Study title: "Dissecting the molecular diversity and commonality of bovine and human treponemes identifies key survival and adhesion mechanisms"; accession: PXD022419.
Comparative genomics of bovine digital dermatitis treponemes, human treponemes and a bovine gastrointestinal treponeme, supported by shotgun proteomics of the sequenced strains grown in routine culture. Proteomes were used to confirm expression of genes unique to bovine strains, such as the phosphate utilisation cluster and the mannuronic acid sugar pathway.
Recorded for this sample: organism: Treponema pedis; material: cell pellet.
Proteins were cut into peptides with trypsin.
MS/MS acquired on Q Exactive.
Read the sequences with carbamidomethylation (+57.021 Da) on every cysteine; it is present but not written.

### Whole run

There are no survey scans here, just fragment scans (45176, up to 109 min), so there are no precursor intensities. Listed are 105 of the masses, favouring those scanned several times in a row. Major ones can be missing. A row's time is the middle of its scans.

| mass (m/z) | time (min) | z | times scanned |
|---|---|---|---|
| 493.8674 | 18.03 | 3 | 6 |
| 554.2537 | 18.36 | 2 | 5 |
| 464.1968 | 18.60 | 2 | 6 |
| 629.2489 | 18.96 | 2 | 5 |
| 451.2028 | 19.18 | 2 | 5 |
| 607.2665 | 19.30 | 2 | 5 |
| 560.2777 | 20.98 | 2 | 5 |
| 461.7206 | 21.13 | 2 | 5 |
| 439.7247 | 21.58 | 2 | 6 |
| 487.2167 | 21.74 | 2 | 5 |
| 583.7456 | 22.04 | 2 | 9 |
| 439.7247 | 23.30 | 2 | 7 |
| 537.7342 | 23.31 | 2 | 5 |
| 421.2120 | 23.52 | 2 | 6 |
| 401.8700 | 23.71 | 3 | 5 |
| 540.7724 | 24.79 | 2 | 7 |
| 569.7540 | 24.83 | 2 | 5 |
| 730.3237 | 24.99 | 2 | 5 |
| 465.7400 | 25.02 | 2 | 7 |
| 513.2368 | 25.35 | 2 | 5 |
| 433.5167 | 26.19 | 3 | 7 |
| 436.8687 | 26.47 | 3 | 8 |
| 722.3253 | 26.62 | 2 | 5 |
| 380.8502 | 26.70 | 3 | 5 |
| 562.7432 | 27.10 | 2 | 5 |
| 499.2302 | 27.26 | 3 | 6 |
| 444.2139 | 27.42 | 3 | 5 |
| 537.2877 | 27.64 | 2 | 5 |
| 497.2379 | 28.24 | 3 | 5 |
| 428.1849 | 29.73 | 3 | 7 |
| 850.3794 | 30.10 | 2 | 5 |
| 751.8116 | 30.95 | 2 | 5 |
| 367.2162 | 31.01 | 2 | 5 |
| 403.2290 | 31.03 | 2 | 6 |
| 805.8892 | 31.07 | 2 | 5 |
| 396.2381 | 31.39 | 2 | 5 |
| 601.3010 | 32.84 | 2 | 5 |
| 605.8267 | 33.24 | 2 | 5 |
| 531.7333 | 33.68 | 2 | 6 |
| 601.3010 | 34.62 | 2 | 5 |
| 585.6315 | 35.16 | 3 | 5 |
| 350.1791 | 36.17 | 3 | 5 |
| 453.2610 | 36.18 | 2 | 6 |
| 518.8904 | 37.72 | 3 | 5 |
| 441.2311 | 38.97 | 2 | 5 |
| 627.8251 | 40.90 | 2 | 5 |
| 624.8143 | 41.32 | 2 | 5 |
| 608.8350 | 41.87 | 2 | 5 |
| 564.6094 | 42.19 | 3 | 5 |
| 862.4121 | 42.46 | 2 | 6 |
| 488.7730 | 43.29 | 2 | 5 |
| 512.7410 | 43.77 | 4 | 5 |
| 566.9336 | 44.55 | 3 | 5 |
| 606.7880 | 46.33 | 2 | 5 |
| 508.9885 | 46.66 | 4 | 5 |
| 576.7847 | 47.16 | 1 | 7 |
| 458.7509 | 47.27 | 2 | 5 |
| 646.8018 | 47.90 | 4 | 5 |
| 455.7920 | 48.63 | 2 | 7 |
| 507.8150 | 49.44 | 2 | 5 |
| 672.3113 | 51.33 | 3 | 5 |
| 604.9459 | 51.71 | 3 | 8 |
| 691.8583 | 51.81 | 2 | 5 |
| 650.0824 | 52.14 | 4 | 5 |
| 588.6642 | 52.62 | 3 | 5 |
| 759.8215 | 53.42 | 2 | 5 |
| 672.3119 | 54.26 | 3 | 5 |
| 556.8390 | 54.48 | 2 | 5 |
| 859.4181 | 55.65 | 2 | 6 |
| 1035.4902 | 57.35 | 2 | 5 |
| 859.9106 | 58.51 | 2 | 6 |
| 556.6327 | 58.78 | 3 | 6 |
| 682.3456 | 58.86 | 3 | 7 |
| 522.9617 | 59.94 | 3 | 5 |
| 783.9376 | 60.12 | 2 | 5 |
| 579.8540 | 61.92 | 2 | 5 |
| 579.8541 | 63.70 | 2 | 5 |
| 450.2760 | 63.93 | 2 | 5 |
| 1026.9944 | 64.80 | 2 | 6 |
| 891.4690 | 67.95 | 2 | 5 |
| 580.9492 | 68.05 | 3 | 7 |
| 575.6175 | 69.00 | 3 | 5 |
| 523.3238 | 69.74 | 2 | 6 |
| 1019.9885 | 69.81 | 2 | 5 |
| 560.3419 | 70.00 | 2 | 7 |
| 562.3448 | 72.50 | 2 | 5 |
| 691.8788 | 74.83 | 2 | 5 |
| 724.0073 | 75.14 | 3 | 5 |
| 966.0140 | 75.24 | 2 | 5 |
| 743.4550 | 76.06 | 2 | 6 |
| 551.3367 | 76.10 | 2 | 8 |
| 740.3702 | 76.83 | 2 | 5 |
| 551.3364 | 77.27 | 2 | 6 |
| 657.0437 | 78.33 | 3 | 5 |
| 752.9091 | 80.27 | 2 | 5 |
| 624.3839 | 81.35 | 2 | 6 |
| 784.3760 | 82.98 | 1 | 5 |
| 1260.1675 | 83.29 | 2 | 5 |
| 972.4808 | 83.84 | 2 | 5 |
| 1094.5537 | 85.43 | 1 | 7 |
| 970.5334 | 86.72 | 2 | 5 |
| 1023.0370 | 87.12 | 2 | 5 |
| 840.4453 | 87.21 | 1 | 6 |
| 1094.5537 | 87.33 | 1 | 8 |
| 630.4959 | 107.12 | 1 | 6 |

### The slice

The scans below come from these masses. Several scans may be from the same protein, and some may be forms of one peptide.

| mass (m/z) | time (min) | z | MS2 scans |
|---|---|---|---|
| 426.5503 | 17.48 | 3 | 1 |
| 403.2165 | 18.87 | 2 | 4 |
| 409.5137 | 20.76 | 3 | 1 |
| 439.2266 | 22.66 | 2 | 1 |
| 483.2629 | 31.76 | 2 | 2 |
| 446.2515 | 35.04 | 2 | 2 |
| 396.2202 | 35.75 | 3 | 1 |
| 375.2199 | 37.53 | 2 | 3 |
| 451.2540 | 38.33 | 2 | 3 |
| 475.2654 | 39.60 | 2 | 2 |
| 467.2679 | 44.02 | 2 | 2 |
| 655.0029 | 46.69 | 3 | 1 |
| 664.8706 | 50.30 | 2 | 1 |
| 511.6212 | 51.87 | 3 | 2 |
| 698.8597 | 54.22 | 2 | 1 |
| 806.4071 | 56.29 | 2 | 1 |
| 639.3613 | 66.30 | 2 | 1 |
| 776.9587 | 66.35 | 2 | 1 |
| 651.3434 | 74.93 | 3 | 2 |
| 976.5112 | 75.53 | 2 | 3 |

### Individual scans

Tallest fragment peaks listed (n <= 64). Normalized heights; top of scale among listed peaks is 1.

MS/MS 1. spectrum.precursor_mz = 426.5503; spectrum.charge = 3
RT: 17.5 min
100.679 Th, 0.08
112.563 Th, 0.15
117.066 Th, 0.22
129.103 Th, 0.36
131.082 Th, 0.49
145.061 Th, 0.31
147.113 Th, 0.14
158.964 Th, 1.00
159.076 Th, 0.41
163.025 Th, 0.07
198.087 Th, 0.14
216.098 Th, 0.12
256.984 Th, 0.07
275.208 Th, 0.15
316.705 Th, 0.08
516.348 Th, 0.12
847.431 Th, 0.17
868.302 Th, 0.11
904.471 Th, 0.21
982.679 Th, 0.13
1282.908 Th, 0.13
Peptide call: GSASAGSDEAGIKK
Confidence: 0.90
Protein: Glycine reductase complex protein GrdC (grdC, S6A7X5, Treponema pedis)
Annotation:
147.113 → y1
275.208 → y2
516.348 → y5
904.471 → y9
145.061 → b2
216.098 → b3
129.103 → y1-H2O
198.087 → b3-H2O
117.066 → a2

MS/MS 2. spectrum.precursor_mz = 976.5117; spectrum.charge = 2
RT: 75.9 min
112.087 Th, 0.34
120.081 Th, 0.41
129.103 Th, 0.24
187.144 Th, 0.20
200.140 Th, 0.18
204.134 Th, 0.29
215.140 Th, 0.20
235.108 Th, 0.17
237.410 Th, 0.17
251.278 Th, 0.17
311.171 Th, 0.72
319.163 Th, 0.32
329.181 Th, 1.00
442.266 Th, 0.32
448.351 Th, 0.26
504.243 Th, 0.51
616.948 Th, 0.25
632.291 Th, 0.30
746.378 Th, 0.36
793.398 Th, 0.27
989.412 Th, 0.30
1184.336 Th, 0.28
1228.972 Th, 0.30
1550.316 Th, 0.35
Peptide call: LTNLFDGLSFVIQANDGK
Confidence: 0.90
Protein: Glycine reductase complex protein GrdC (grdC, S6A7X5, Treponema pedis)
Annotation:
204.134 → y2
319.163 → y3
504.243 → y5
632.291 → y6
215.140 → b2
329.181 → b3
442.266 → b4
129.103 → y1-H2O
311.171 → b3-H2O
187.144 → a2
235.108 → int. SF
120.081 → immonium F

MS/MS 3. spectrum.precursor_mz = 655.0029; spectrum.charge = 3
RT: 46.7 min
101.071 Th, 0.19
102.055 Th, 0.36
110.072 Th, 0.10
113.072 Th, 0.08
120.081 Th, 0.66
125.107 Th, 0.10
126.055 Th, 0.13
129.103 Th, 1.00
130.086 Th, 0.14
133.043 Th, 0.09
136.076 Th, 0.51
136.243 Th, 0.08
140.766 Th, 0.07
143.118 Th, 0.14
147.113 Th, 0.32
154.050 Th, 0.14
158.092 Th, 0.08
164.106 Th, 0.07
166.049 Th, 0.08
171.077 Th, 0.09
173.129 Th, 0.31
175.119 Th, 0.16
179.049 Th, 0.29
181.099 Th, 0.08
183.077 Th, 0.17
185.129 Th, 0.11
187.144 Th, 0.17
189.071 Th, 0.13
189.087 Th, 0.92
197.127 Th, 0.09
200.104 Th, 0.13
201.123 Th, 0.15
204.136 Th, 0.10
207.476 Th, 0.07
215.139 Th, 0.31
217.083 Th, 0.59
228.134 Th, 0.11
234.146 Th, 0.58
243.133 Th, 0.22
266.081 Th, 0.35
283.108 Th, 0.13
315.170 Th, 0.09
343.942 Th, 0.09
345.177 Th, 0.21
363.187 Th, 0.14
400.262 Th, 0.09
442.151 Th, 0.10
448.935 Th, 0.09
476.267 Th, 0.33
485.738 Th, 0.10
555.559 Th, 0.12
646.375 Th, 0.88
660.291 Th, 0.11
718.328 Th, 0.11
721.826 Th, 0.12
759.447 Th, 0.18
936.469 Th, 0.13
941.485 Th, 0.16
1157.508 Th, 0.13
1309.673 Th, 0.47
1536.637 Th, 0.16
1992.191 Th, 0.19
Peptide call: SEEGKTELENSIGILESK
Confidence: 0.90
Protein: DNA repair protein RecN (recN, S6A4F9, Treponema pedis)
Annotation:
147.113 → y1
234.146 → y2
363.187 → y3
476.267 → y4
646.375 → y6
759.447 → y7
217.083 → b2
129.103 → y1-H2O
130.086 → y1-NH3
345.177 → y3-H2O
189.087 → a2
102.055 → immonium E

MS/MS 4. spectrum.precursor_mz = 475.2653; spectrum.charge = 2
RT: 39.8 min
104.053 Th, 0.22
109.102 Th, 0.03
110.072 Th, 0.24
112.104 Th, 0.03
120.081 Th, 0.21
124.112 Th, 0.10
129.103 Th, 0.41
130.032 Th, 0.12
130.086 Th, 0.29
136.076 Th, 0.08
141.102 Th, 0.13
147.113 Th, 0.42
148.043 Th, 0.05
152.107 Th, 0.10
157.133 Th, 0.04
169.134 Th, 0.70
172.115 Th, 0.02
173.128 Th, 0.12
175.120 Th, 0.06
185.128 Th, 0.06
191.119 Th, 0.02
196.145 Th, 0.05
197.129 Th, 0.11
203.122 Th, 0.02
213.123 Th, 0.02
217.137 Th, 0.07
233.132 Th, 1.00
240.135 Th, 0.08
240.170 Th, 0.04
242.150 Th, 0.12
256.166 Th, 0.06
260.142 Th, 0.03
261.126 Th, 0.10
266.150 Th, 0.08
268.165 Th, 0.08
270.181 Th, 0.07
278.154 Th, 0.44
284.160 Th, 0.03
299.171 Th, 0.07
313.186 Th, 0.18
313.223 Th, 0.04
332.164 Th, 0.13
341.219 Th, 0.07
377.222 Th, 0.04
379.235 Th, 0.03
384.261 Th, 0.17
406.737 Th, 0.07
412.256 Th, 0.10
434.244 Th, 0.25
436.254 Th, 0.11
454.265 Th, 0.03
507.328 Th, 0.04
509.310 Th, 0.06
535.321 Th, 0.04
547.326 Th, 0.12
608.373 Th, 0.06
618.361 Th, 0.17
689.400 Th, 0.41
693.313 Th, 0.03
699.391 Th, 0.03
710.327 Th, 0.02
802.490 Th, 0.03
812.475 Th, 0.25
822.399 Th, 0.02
Peptide call: M[Oxidation]IAALGVMK
Confidence: 0.99
Protein: Glycine reductase complex protein GrdC (grdC, S6A7X5, Treponema pedis)
Annotation:
147.113 → y1
278.154 → y2
377.222 → y3
434.244 → y4
547.326 → y5
618.361 → y6
689.400 → y7
802.490 → y8
261.126 → b2
332.164 → b3
129.103 → y1-H2O
130.086 → y1-NH3
260.142 → y2-H2O
197.129 → b2-CH4SO
268.165 → b3-CH4SO
509.310 → b6-CH4SO
608.373 → b7-CH4SO
233.132 → a2
157.133 → int. IA-CO
185.128 → int. IA
242.150 → int. ALG
256.166 → int. IAA
270.181 → int. LGV
313.186 → int. AALG
341.219 → int. ALGV
104.053 → immonium M

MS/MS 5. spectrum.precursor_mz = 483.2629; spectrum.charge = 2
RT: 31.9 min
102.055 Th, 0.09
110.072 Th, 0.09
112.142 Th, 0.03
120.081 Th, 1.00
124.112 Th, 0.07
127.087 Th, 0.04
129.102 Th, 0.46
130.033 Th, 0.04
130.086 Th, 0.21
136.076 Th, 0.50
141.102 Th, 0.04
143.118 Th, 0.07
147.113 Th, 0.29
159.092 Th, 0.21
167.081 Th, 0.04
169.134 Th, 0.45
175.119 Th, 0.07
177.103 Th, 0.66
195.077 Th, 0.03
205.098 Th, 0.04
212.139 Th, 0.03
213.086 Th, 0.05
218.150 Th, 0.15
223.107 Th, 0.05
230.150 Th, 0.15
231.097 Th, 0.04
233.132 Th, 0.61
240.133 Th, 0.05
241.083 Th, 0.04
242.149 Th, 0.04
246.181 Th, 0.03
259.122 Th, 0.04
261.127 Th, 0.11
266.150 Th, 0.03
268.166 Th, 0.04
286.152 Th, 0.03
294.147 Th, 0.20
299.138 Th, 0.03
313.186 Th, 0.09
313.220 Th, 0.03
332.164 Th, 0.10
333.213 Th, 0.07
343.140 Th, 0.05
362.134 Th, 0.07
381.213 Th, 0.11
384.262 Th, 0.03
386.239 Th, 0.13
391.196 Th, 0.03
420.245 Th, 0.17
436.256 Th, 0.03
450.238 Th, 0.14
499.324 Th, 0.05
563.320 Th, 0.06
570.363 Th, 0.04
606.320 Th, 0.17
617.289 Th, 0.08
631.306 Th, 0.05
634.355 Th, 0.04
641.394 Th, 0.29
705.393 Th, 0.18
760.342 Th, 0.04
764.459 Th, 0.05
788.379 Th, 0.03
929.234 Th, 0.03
Against scan 4, this peptide measures about 16.00 Da heavier. Shared peaks include scan 4's b2, b3 and y1. Shifted by that mass: that scan's y2 to 294.147, y4 to 450.238, y5 to 563.320, y6 to 634.355, y7 to 705.393.
Peptide call: M[Oxidation]IAALGVM[Oxidation]K
Confidence: 0.99
Protein: Glycine reductase complex protein GrdC (grdC, S6A7X5, Treponema pedis)
Annotation:
147.113 → y1
294.147 → y2
450.238 → y4
563.320 → y5
634.355 → y6
705.393 → y7
261.127 → b2
332.164 → b3
129.102 → y1-H2O
130.086 → y1-NH3
230.150 → y2-CH4SO
386.239 → y4-CH4SO
499.324 → y5-CH4SO
570.363 → y6-CH4SO
641.394 → y7-CH4SO
268.166 → b3-CH4SO
233.132 → a2
242.149 → int. ALG
313.186 → int. AALG

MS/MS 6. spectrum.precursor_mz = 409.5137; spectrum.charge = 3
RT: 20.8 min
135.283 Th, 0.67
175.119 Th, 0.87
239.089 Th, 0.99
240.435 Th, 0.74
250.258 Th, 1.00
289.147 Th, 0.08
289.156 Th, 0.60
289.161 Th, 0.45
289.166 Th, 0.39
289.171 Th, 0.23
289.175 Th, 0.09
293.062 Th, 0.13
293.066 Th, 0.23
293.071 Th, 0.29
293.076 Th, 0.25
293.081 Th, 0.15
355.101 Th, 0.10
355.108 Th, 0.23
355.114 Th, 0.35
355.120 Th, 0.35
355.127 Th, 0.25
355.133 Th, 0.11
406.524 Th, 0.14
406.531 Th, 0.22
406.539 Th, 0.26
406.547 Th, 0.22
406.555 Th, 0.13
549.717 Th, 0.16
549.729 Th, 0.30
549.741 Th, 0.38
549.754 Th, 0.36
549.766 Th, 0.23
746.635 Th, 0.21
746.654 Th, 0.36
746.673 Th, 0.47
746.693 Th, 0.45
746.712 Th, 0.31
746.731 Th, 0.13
Peptide call: CHGIEPEDNR
Confidence: 0.30
Protein: DNA repair protein RecN (recN, S6A4F9, Treponema pedis), if the peptide is right
Annotation:
175.119 → y1
289.161 → y2
355.120 → b3

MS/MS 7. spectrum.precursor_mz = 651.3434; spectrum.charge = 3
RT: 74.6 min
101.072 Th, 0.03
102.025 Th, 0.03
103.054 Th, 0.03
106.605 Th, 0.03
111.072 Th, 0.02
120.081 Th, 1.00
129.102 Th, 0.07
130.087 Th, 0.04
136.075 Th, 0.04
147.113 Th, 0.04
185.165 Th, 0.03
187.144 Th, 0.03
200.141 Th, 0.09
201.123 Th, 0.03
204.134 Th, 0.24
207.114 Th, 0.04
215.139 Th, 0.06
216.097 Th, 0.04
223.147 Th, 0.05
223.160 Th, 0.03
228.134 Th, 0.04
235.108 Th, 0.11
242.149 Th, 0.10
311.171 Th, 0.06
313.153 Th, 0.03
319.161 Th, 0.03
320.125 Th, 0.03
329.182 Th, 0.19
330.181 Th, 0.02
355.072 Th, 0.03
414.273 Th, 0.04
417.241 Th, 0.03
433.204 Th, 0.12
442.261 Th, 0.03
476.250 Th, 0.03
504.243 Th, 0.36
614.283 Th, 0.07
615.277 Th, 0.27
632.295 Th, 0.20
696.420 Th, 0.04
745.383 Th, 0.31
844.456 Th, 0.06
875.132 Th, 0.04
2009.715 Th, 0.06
Same neutral mass as scan 2, in a different charge state. The peaks in common include scan 2's b2, b3, b4, y2, y3, y5 and y6.
Peptide call: LTNLFDGLSFVIQANDGK
Confidence: 0.99
Protein: Glycine reductase complex protein GrdC (grdC, S6A7X5, Treponema pedis)
Annotation:
147.113 → y1
204.134 → y2
319.161 → y3
433.204 → y4
504.243 → y5
632.295 → y6
745.383 → y7
844.456 → y8
215.139 → b2
329.182 → b3
442.261 → b4
129.102 → y1-H2O
130.087 → y1-NH3
614.283 → y6-H2O
615.277 → y6-NH3
311.171 → b3-H2O
187.144 → a2
414.273 → a4
200.141 → int. NL-CO
201.123 → int. LS
207.114 → int. SF-CO
216.097 → int. TN
228.134 → int. NL
235.108 → int. SF
242.149 → int. IQ
320.125 → int. FDG
476.250 → int. TNLF
101.072 → immonium Q
120.081 → immonium F

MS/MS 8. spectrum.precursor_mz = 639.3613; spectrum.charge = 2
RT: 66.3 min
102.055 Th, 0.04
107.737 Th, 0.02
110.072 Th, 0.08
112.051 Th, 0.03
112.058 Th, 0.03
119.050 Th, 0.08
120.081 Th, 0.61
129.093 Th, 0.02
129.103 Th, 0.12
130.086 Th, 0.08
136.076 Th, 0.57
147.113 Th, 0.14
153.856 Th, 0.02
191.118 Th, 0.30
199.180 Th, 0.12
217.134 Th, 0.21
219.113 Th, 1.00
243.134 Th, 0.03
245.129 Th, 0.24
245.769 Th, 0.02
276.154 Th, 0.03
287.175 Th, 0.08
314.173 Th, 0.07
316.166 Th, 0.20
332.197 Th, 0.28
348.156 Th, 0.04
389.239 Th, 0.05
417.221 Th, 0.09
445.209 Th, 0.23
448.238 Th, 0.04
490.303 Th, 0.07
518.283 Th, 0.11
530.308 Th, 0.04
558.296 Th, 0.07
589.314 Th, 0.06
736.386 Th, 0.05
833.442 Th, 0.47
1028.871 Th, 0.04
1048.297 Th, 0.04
Peptide call: FALIPFAELEK
Confidence: 0.99
Protein: DNA 3'-5' helicase (HMPREF9195_02220, A0AA87TE10, Treponema medium)
Annotation:
147.113 → y1
276.154 → y2
389.239 → y3
518.283 → y4
589.314 → y5
736.386 → y6
833.442 → y7
417.221 → y7++
530.308 → y9++
219.113 → b2
332.197 → b3
129.103 → y1-H2O
130.086 → y1-NH3
191.118 → a2
217.134 → int. PF-CO
243.134 → int. EL
245.129 → int. PF
314.173 → int. AEL
316.166 → int. PFA
348.156 → int. FAE
445.209 → int. PFAE
102.055 → immonium E
120.081 → immonium F

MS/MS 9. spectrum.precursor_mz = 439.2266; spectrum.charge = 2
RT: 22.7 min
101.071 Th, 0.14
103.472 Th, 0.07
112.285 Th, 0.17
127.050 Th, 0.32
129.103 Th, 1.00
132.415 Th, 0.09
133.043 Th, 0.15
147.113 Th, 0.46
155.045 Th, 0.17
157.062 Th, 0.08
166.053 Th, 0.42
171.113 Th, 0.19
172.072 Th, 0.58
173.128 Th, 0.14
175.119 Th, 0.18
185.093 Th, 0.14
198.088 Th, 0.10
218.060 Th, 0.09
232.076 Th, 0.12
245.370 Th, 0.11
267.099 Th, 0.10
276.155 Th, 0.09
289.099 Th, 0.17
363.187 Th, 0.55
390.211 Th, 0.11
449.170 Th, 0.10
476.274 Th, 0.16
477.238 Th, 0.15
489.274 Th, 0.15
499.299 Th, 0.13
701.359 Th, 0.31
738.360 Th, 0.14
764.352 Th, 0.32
Peptide call: LGCAISEK
Confidence: 0.95
Protein: DNA repair protein RecN (recN, S6A4F9, Treponema pedis)
Annotation:
147.113 → y1
276.155 → y2
363.187 → y3
476.274 → y4
764.352 → y7
171.113 → b2
129.103 → y1-H2O
289.099 → int. GCA
133.043 → immonium C(cam)

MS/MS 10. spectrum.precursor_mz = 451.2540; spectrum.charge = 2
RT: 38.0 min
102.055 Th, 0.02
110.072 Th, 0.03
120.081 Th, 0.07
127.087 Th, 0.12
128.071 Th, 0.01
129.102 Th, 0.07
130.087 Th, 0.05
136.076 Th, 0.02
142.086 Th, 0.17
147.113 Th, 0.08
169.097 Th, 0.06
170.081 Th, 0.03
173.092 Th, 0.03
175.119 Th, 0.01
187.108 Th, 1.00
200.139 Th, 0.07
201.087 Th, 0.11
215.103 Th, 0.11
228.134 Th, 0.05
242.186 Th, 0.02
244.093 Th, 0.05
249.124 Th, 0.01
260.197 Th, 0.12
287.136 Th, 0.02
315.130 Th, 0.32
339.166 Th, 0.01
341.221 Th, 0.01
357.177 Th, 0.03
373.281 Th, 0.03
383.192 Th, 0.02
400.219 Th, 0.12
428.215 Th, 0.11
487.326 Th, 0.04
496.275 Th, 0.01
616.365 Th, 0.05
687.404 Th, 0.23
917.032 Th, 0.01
Peptide call: DVAENILK
Confidence: 0.99
Protein: Glycine reductase complex protein GrdC (grdC, S6A7X5, Treponema pedis)
Annotation:
147.113 → y1
260.197 → y2
373.281 → y3
487.326 → y4
616.365 → y5
687.404 → y6
215.103 → b2
129.102 → y1-H2O
130.087 → y1-NH3
242.186 → y2-H2O
187.108 → a2
173.092 → int. AE-CO
200.139 → int. NI-CO
201.087 → int. AE
228.134 → int. NI
244.093 → int. EN
315.130 → int. AEN
339.166 → int. ENI-H2O
341.221 → int. NIL
357.177 → int. ENI
428.215 → int. AENI
102.055 → immonium E

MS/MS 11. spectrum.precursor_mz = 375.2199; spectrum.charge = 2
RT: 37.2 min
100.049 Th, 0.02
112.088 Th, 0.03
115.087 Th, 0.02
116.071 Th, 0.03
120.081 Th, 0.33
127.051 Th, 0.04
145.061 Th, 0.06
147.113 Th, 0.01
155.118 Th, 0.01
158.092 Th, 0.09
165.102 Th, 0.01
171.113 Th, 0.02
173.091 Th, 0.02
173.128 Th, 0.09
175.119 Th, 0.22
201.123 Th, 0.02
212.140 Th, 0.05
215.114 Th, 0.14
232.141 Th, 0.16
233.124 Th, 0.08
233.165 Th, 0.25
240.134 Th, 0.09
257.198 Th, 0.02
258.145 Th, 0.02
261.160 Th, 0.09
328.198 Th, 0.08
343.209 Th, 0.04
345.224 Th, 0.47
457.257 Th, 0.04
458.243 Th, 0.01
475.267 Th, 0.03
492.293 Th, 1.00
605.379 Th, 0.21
Peptide call: GSLFLGR
Confidence: 0.99
Protein: Glycine reductase complex protein GrdC (grdC, S6A7X5, Treponema pedis)
Annotation:
175.119 → y1
232.141 → y2
345.224 → y3
492.293 → y4
605.379 → y5
145.061 → b2
258.145 → b3
158.092 → y1-NH3
215.114 → y2-NH3
328.198 → y3-NH3
475.267 → y4-NH3
127.051 → b2-H2O
240.134 → b3-H2O
171.113 → int. LG
173.128 → int. SL-CO
201.123 → int. SL
233.165 → int. LF-CO
261.160 → int. LF
112.088 → immonium R-NH3
120.081 → immonium F

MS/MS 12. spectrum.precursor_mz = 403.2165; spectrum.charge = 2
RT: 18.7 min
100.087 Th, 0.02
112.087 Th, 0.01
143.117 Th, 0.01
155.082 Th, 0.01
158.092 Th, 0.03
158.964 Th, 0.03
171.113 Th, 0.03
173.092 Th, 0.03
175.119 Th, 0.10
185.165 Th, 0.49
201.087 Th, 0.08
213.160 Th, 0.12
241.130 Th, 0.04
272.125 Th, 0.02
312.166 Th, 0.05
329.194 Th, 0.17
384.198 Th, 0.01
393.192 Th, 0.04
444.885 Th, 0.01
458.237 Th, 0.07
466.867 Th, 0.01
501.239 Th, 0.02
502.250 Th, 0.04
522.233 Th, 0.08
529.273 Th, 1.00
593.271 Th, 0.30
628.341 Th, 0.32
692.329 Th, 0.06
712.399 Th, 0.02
Peptide call: IVAEAM[Oxidation]R
Confidence: 0.99
Protein: Glycine reductase complex protein GrdC (grdC, S6A7X5, Treponema pedis)
Annotation:
175.119 → y1
393.192 → y3
522.233 → y4
593.271 → y5
213.160 → b2
158.092 → y1-NH3
329.194 → y3-CH4SO
458.237 → y4-CH4SO
529.273 → y5-CH4SO
628.341 → y6-CH4SO
185.165 → a2
272.125 → int. AEA
112.087 → immonium R-NH3

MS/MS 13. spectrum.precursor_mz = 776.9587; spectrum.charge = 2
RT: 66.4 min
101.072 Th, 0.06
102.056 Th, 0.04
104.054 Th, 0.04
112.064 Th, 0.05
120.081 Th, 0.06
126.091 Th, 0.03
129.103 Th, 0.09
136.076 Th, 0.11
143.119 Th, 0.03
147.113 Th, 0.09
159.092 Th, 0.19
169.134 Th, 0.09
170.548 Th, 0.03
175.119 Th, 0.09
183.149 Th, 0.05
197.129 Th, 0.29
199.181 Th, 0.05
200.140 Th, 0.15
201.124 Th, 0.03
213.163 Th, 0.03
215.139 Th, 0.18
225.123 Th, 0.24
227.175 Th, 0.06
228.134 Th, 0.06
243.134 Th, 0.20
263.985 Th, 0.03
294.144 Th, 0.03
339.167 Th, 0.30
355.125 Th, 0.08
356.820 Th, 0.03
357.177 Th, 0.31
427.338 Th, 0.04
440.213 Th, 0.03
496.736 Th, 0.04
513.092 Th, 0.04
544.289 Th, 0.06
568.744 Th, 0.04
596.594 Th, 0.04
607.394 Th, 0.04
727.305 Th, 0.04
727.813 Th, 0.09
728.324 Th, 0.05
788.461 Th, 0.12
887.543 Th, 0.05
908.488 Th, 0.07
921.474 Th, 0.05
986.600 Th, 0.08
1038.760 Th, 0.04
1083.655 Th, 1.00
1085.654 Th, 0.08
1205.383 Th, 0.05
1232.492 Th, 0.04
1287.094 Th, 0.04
Peptide call: ELNIPVVALSQLTR
Confidence: 0.99
Protein: Replicative DNA helicase (dnaB, S6A5B0, Treponema pedis)
Annotation:
175.119 → y1
788.461 → y7
986.600 → y9
1083.655 → y10
243.134 → b2
357.177 → b3
225.123 → b2-H2O
339.167 → b3-H2O
102.056 → a1
215.139 → a2
169.134 → int. PV-CO
197.129 → int. PV
200.140 → int. LN-CO
201.124 → int. LS
228.134 → int. LN
101.072 → immonium Q

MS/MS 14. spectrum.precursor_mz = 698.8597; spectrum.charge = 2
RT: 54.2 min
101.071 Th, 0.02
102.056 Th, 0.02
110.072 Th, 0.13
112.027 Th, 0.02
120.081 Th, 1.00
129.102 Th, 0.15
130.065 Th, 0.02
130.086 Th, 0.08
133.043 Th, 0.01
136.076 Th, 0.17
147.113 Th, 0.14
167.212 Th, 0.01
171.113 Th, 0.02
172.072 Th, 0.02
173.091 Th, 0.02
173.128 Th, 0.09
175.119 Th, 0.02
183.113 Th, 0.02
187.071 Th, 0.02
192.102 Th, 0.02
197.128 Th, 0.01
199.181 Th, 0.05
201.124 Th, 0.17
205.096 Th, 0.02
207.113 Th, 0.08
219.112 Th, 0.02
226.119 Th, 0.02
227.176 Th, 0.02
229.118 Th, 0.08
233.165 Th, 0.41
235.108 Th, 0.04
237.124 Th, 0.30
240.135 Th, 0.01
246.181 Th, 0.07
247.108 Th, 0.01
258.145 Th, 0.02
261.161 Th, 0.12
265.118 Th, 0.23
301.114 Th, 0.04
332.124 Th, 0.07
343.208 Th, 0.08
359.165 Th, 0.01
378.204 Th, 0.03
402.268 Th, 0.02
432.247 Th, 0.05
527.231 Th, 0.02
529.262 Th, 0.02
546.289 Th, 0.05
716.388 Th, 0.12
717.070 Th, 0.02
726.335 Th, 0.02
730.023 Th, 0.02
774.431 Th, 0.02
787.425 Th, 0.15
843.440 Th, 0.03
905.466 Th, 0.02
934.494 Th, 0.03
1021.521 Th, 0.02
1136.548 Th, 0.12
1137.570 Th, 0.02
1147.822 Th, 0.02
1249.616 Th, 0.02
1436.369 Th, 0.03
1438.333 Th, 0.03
Peptide call: FLDSFAGLNGEVK
Confidence: 0.99
Protein: DNA repair protein RecN (recN, S6A4F9, Treponema pedis)
Annotation:
147.113 → y1
246.181 → y2
432.247 → y4
546.289 → y5
716.388 → y7
787.425 → y8
934.494 → y9
1021.521 → y10
1136.548 → y11
261.161 → b2
129.102 → y1-H2O
130.086 → y1-NH3
529.262 → y5-NH3
233.165 → a2
171.113 → int. GL
172.072 → int. NG
187.071 → int. GE
201.124 → int. LD-CO
207.113 → int. SF-CO
219.112 → int. FA
229.118 → int. LD
235.108 → int. SF
301.114 → int. NGE
102.056 → immonium E
120.081 → immonium F

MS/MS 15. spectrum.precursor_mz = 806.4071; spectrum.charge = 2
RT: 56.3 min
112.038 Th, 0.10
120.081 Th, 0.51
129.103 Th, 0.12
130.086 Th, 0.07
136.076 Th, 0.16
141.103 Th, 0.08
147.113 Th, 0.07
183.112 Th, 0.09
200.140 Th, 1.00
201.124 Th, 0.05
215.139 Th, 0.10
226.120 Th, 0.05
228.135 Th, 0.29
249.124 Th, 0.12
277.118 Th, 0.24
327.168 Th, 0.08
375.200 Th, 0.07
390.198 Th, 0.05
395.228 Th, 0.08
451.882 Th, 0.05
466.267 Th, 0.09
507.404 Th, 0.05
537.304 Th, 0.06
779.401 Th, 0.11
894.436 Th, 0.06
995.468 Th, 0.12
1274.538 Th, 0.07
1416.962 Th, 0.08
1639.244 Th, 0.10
Peptide call: NIFELTDAGNAATFK
Confidence: 0.99
Protein: Replicative DNA helicase (dnaB, S6A5B0, Treponema pedis)
Annotation:
147.113 → y1
395.228 → y3
466.267 → y4
537.304 → y5
779.401 → y8
894.436 → y9
995.468 → y10
228.135 → b2
375.200 → b3
129.103 → y1-H2O
130.086 → y1-NH3
200.140 → a2
215.139 → int. LT
249.124 → int. TF
277.118 → int. FE
120.081 → immonium F

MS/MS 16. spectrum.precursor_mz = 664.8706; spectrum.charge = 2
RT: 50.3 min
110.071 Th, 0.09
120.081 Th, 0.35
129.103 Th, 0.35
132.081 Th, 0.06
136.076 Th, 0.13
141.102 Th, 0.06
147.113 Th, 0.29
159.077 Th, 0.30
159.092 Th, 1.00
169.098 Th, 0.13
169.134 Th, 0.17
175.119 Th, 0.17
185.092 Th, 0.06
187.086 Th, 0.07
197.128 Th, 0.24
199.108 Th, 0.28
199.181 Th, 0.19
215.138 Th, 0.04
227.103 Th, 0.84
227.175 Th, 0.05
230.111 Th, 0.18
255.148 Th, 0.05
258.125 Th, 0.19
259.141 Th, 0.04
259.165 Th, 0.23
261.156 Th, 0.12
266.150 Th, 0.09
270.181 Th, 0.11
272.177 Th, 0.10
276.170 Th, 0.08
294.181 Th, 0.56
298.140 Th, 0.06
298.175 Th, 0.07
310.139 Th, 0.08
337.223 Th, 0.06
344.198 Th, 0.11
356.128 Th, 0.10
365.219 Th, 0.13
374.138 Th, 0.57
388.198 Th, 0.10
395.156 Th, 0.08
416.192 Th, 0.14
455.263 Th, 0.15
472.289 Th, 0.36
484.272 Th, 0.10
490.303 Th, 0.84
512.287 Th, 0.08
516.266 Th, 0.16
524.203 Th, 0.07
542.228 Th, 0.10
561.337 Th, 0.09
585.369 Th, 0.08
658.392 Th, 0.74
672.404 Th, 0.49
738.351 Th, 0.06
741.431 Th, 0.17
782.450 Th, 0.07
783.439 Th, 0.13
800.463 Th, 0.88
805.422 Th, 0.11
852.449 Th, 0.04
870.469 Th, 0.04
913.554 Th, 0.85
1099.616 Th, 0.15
Peptide call: SAAWIQSLPVTR
Confidence: 0.99
Protein: DNA repair protein RecN (recN, S6A4F9, Treponema pedis)
Annotation:
175.119 → y1
276.170 → y2
472.289 → y4
585.369 → y5
672.404 → y6
800.463 → y7
913.554 → y8
1099.616 → y9
159.077 → b2
230.111 → b3
416.192 → b4
259.141 → y2-NH3
455.263 → y4-NH3
782.450 → y7-H2O
783.439 → y7-NH3
388.198 → a4
298.175 → int. SLP
159.092 → immonium W

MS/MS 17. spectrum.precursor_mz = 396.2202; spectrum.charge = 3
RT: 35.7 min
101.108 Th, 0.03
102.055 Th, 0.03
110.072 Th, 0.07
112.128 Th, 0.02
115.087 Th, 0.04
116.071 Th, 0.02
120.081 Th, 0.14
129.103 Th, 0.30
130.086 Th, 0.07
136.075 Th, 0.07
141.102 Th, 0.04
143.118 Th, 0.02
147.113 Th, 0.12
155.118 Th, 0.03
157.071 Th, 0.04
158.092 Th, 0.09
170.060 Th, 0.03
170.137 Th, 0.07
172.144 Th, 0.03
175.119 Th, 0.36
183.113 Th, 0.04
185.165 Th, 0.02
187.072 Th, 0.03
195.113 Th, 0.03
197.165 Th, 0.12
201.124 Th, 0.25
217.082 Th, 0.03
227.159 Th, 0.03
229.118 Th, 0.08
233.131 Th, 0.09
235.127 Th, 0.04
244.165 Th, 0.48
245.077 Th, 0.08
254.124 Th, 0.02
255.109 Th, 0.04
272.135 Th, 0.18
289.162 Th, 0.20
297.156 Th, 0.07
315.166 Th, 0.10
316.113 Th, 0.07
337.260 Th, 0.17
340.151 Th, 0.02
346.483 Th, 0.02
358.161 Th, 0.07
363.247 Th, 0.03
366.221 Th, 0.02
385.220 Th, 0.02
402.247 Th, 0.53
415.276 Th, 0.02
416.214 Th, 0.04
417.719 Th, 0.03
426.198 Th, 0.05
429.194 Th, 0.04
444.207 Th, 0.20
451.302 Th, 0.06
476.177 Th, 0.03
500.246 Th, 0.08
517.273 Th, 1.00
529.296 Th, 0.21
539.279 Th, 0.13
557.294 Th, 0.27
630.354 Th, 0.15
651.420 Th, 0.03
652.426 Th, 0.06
Peptide call: DLQSILAGNQK
Confidence: 0.99
Protein: Hydrolase, TatD family (FUT82_12840, A0A0B7GZX3, Treponema phagedenis)
Annotation:
147.113 → y1
195.113 → y3++
517.273 → y5
630.354 → y6
229.118 → b2
444.207 → b4
557.294 → b5
129.103 → y1-H2O
130.086 → y1-NH3
500.246 → y5-NH3
340.151 → b3-NH3
426.198 → b4-H2O
539.279 → b5-H2O
201.124 → a2
416.214 → a4
529.296 → a5
101.108 → immonium K

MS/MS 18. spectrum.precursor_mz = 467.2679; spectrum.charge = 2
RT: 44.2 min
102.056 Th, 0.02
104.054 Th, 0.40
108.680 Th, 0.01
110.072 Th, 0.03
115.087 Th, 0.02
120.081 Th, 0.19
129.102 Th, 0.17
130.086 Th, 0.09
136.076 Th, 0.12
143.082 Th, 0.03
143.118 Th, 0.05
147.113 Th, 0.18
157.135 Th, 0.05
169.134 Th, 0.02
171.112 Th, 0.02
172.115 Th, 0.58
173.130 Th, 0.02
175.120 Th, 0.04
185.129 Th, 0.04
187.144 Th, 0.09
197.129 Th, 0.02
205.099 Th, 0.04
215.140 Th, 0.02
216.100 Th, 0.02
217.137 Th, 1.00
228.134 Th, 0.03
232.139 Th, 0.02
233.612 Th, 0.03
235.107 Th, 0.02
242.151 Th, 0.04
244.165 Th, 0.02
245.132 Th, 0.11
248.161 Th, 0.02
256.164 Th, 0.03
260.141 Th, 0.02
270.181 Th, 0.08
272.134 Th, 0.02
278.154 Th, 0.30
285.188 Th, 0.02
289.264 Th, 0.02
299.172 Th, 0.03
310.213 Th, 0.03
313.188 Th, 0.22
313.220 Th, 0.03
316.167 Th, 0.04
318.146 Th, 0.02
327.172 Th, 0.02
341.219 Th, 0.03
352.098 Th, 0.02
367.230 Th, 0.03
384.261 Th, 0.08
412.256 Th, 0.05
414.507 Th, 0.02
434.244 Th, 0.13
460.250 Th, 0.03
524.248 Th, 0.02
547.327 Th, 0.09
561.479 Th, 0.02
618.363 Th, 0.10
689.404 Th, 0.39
Against scan 4, this peptide measures about 15.99 Da lighter. Recurring here: that scan's y1, y2, y4, y5, y6 and y7. Moved by the same mass: scan 4's b2 to 245.132, b3 to 316.167.
Peptide call: MIAALGVMK
Confidence: 0.99
Protein: Glycine reductase complex protein GrdC (grdC, S6A7X5, Treponema pedis)
Annotation:
147.113 → y1
278.154 → y2
434.244 → y4
547.327 → y5
618.363 → y6
689.404 → y7
245.132 → b2
316.167 → b3
129.102 → y1-H2O
130.086 → y1-NH3
260.141 → y2-H2O
217.137 → a2
115.087 → int. AA-CO
143.082 → int. AA
143.118 → int. LG-CO
157.135 → int. IA-CO
171.112 → int. LG
185.129 → int. IA
242.151 → int. ALG
256.164 → int. IAA
270.181 → int. LGV
313.188 → int. AALG
341.219 → int. ALGV
104.054 → immonium M

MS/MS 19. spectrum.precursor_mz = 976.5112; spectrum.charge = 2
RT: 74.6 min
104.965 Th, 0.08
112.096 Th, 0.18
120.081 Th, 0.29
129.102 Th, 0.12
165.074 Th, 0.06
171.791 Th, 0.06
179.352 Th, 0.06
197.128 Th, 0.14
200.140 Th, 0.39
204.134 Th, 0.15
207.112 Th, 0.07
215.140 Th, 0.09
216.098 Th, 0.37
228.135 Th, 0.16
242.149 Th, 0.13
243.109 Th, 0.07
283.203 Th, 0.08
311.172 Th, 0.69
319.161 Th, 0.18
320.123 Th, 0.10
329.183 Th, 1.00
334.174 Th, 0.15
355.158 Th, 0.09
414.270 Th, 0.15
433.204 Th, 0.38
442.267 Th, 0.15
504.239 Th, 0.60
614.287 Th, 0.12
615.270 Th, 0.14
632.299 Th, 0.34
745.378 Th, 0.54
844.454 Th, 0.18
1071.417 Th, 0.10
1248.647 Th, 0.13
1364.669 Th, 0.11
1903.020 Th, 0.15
Same neutral mass as scan 7, in a different charge state and at about the same time. Recurring here: scan 7's b4, y2, y3, y4, y5, y6, y7 and y8.
Peptide call: LTNLFDGLSFVIQANDGK
Confidence: 0.99
Protein: Glycine reductase complex protein GrdC (grdC, S6A7X5, Treponema pedis)
Annotation:
204.134 → y2
319.161 → y3
433.204 → y4
504.239 → y5
632.299 → y6
745.378 → y7
844.454 → y8
1248.647 → y12
215.140 → b2
329.183 → b3
442.267 → b4
129.102 → y1-H2O
614.287 → y6-H2O
615.270 → y6-NH3
197.128 → b2-H2O
311.172 → b3-H2O
414.270 → a4
200.140 → int. NL-CO
216.098 → int. TN
228.135 → int. NL
242.149 → int. IQ
320.123 → int. FDG
334.174 → int. SFV
120.081 → immonium F

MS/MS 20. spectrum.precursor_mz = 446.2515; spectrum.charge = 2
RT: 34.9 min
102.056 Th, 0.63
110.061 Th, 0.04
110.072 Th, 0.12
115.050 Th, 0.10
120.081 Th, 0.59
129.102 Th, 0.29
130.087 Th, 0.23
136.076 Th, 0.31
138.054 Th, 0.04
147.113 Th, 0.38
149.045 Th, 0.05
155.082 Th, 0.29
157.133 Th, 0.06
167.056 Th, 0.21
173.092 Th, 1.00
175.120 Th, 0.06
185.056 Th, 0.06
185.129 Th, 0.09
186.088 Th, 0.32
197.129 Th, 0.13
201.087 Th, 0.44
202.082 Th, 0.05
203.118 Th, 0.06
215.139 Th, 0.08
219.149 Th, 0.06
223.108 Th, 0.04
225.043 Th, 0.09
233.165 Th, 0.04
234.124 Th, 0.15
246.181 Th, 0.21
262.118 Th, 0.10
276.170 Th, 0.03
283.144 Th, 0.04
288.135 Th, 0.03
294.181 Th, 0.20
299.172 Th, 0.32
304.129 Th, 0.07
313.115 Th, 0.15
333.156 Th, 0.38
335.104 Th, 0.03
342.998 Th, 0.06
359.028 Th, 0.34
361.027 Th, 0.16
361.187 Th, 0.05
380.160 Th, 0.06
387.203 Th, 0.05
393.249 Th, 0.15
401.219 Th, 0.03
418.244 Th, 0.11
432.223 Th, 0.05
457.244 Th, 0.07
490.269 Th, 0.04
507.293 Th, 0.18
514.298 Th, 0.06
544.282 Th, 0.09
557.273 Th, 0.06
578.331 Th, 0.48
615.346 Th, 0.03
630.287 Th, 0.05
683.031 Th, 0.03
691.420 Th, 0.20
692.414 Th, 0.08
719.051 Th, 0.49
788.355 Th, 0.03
Peptide call: AEIANFVK
Confidence: 0.99
Protein: Glycine reductase complex protein GrdC (grdC, S6A7X5, Treponema pedis)
Annotation:
147.113 → y1
246.181 → y2
393.249 → y3
507.293 → y4
578.331 → y5
691.420 → y6
201.087 → b2
129.102 → y1-H2O
130.087 → y1-NH3
490.269 → y4-NH3
173.092 → a2
299.172 → int. IAN
333.156 → int. ANF
361.187 → int. NFV
432.223 → int. ANFV
102.056 → immonium E
120.081 → immonium F

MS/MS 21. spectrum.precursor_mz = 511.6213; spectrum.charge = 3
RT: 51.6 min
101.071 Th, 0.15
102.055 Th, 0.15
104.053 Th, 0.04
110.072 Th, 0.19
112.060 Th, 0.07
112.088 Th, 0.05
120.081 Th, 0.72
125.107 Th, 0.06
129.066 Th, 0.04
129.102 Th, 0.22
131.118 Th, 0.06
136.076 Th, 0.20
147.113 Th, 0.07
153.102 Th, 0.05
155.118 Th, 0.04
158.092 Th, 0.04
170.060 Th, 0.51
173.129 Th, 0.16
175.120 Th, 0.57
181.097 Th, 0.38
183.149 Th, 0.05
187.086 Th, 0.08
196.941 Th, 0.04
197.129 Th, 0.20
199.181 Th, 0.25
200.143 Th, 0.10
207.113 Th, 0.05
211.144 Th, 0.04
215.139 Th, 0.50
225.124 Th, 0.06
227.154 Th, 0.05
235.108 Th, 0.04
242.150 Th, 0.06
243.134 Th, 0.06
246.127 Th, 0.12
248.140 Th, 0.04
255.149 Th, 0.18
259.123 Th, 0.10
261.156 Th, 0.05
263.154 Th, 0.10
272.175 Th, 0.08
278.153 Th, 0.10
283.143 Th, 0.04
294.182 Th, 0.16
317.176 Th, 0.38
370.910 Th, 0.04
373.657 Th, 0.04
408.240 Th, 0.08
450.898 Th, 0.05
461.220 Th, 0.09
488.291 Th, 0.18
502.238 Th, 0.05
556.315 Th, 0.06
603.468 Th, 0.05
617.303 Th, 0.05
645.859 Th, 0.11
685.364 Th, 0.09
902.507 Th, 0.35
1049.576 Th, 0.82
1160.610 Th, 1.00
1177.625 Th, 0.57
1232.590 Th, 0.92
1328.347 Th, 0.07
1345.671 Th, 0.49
Peptide call: ELLQFSIEEIRR
Confidence: 0.90
Protein: DNA repair protein RecN (recN, S6A4F9, Treponema pedis)
Annotation:
175.120 → y1
408.240 → y6++
902.507 → y7
1049.576 → y8
1177.625 → y9
645.859 → y10++
243.134 → b2
158.092 → y1-NH3
556.315 → y4-NH3
685.364 → y5-NH3
1160.610 → y9-NH3
225.124 → b2-H2O
102.055 → a1
215.139 → a2
207.113 → int. FS-CO
235.108 → int. FS
242.150 → int. LQ
101.071 → immonium Q
112.088 → immonium R-NH3
120.081 → immonium F

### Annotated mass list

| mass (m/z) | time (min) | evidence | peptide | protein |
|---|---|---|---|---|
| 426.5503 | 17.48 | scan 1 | GSASAGSDEAGIKK | grdC |
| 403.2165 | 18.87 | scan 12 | IVAEAM[Oxidation]R | grdC |
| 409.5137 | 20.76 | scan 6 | CHGIEPEDNR (only a guess) | recN, if the peptide is right |
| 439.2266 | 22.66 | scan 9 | LGCAISEK | recN |
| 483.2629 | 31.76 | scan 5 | M[Oxidation]IAALGVM[Oxidation]K | grdC |
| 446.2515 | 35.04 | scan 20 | AEIANFVK | grdC |
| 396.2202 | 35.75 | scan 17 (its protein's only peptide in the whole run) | DLQSILAGNQK | Hydrolase, TatD family (A0A0B7GZX3) (rests on one peptide) |
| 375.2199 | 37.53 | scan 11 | GSLFLGR | grdC |
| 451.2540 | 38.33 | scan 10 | DVAENILK | grdC |
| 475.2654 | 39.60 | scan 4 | M[Oxidation]IAALGVMK | grdC |
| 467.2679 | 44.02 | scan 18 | MIAALGVMK | grdC |
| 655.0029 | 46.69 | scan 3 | SEEGKTELENSIGILESK | recN |
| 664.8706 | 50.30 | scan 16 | SAAWIQSLPVTR | recN |
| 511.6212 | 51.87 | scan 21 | ELLQFSIEEIRR | recN |
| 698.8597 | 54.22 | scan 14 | FLDSFAGLNGEVK | recN |
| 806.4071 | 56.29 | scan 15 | NIFELTDAGNAATFK | dnaB |
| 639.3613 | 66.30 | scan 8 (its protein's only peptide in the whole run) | FALIPFAELEK | DNA 3'-5' helicase (A0AA87TE10) (rests on one peptide) |
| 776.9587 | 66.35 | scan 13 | ELNIPVVALSQLTR | dnaB |
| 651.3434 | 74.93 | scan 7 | LTNLFDGLSFVIQANDGK | grdC |
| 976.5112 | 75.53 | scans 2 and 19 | LTNLFDGLSFVIQANDGK | grdC |

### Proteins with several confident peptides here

- Scans 1, 2, 4, 5, 7, 10, 11, 12, 18, 19 and 20: 7 peptides of Glycine reductase complex protein GrdC (grdC, S6A7X5, Treponema pedis). These scans cover residues 393-401, 407-414 and 456-509 of its 512 residues.
- Scans 3, 9, 14, 16 and 21: 5 peptides of DNA repair protein RecN (recN, S6A4F9, Treponema pedis). These scans cover residues 105-116, 147-159, 190-201, 339-356 and 360-367 of its 561 residues. Scan 6 may belong here too.
- Scans 13 and 15: 2 peptides of Replicative DNA helicase (dnaB, S6A5B0, Treponema pedis). These scans cover residues 154-168 and 360-373 of its 452 residues.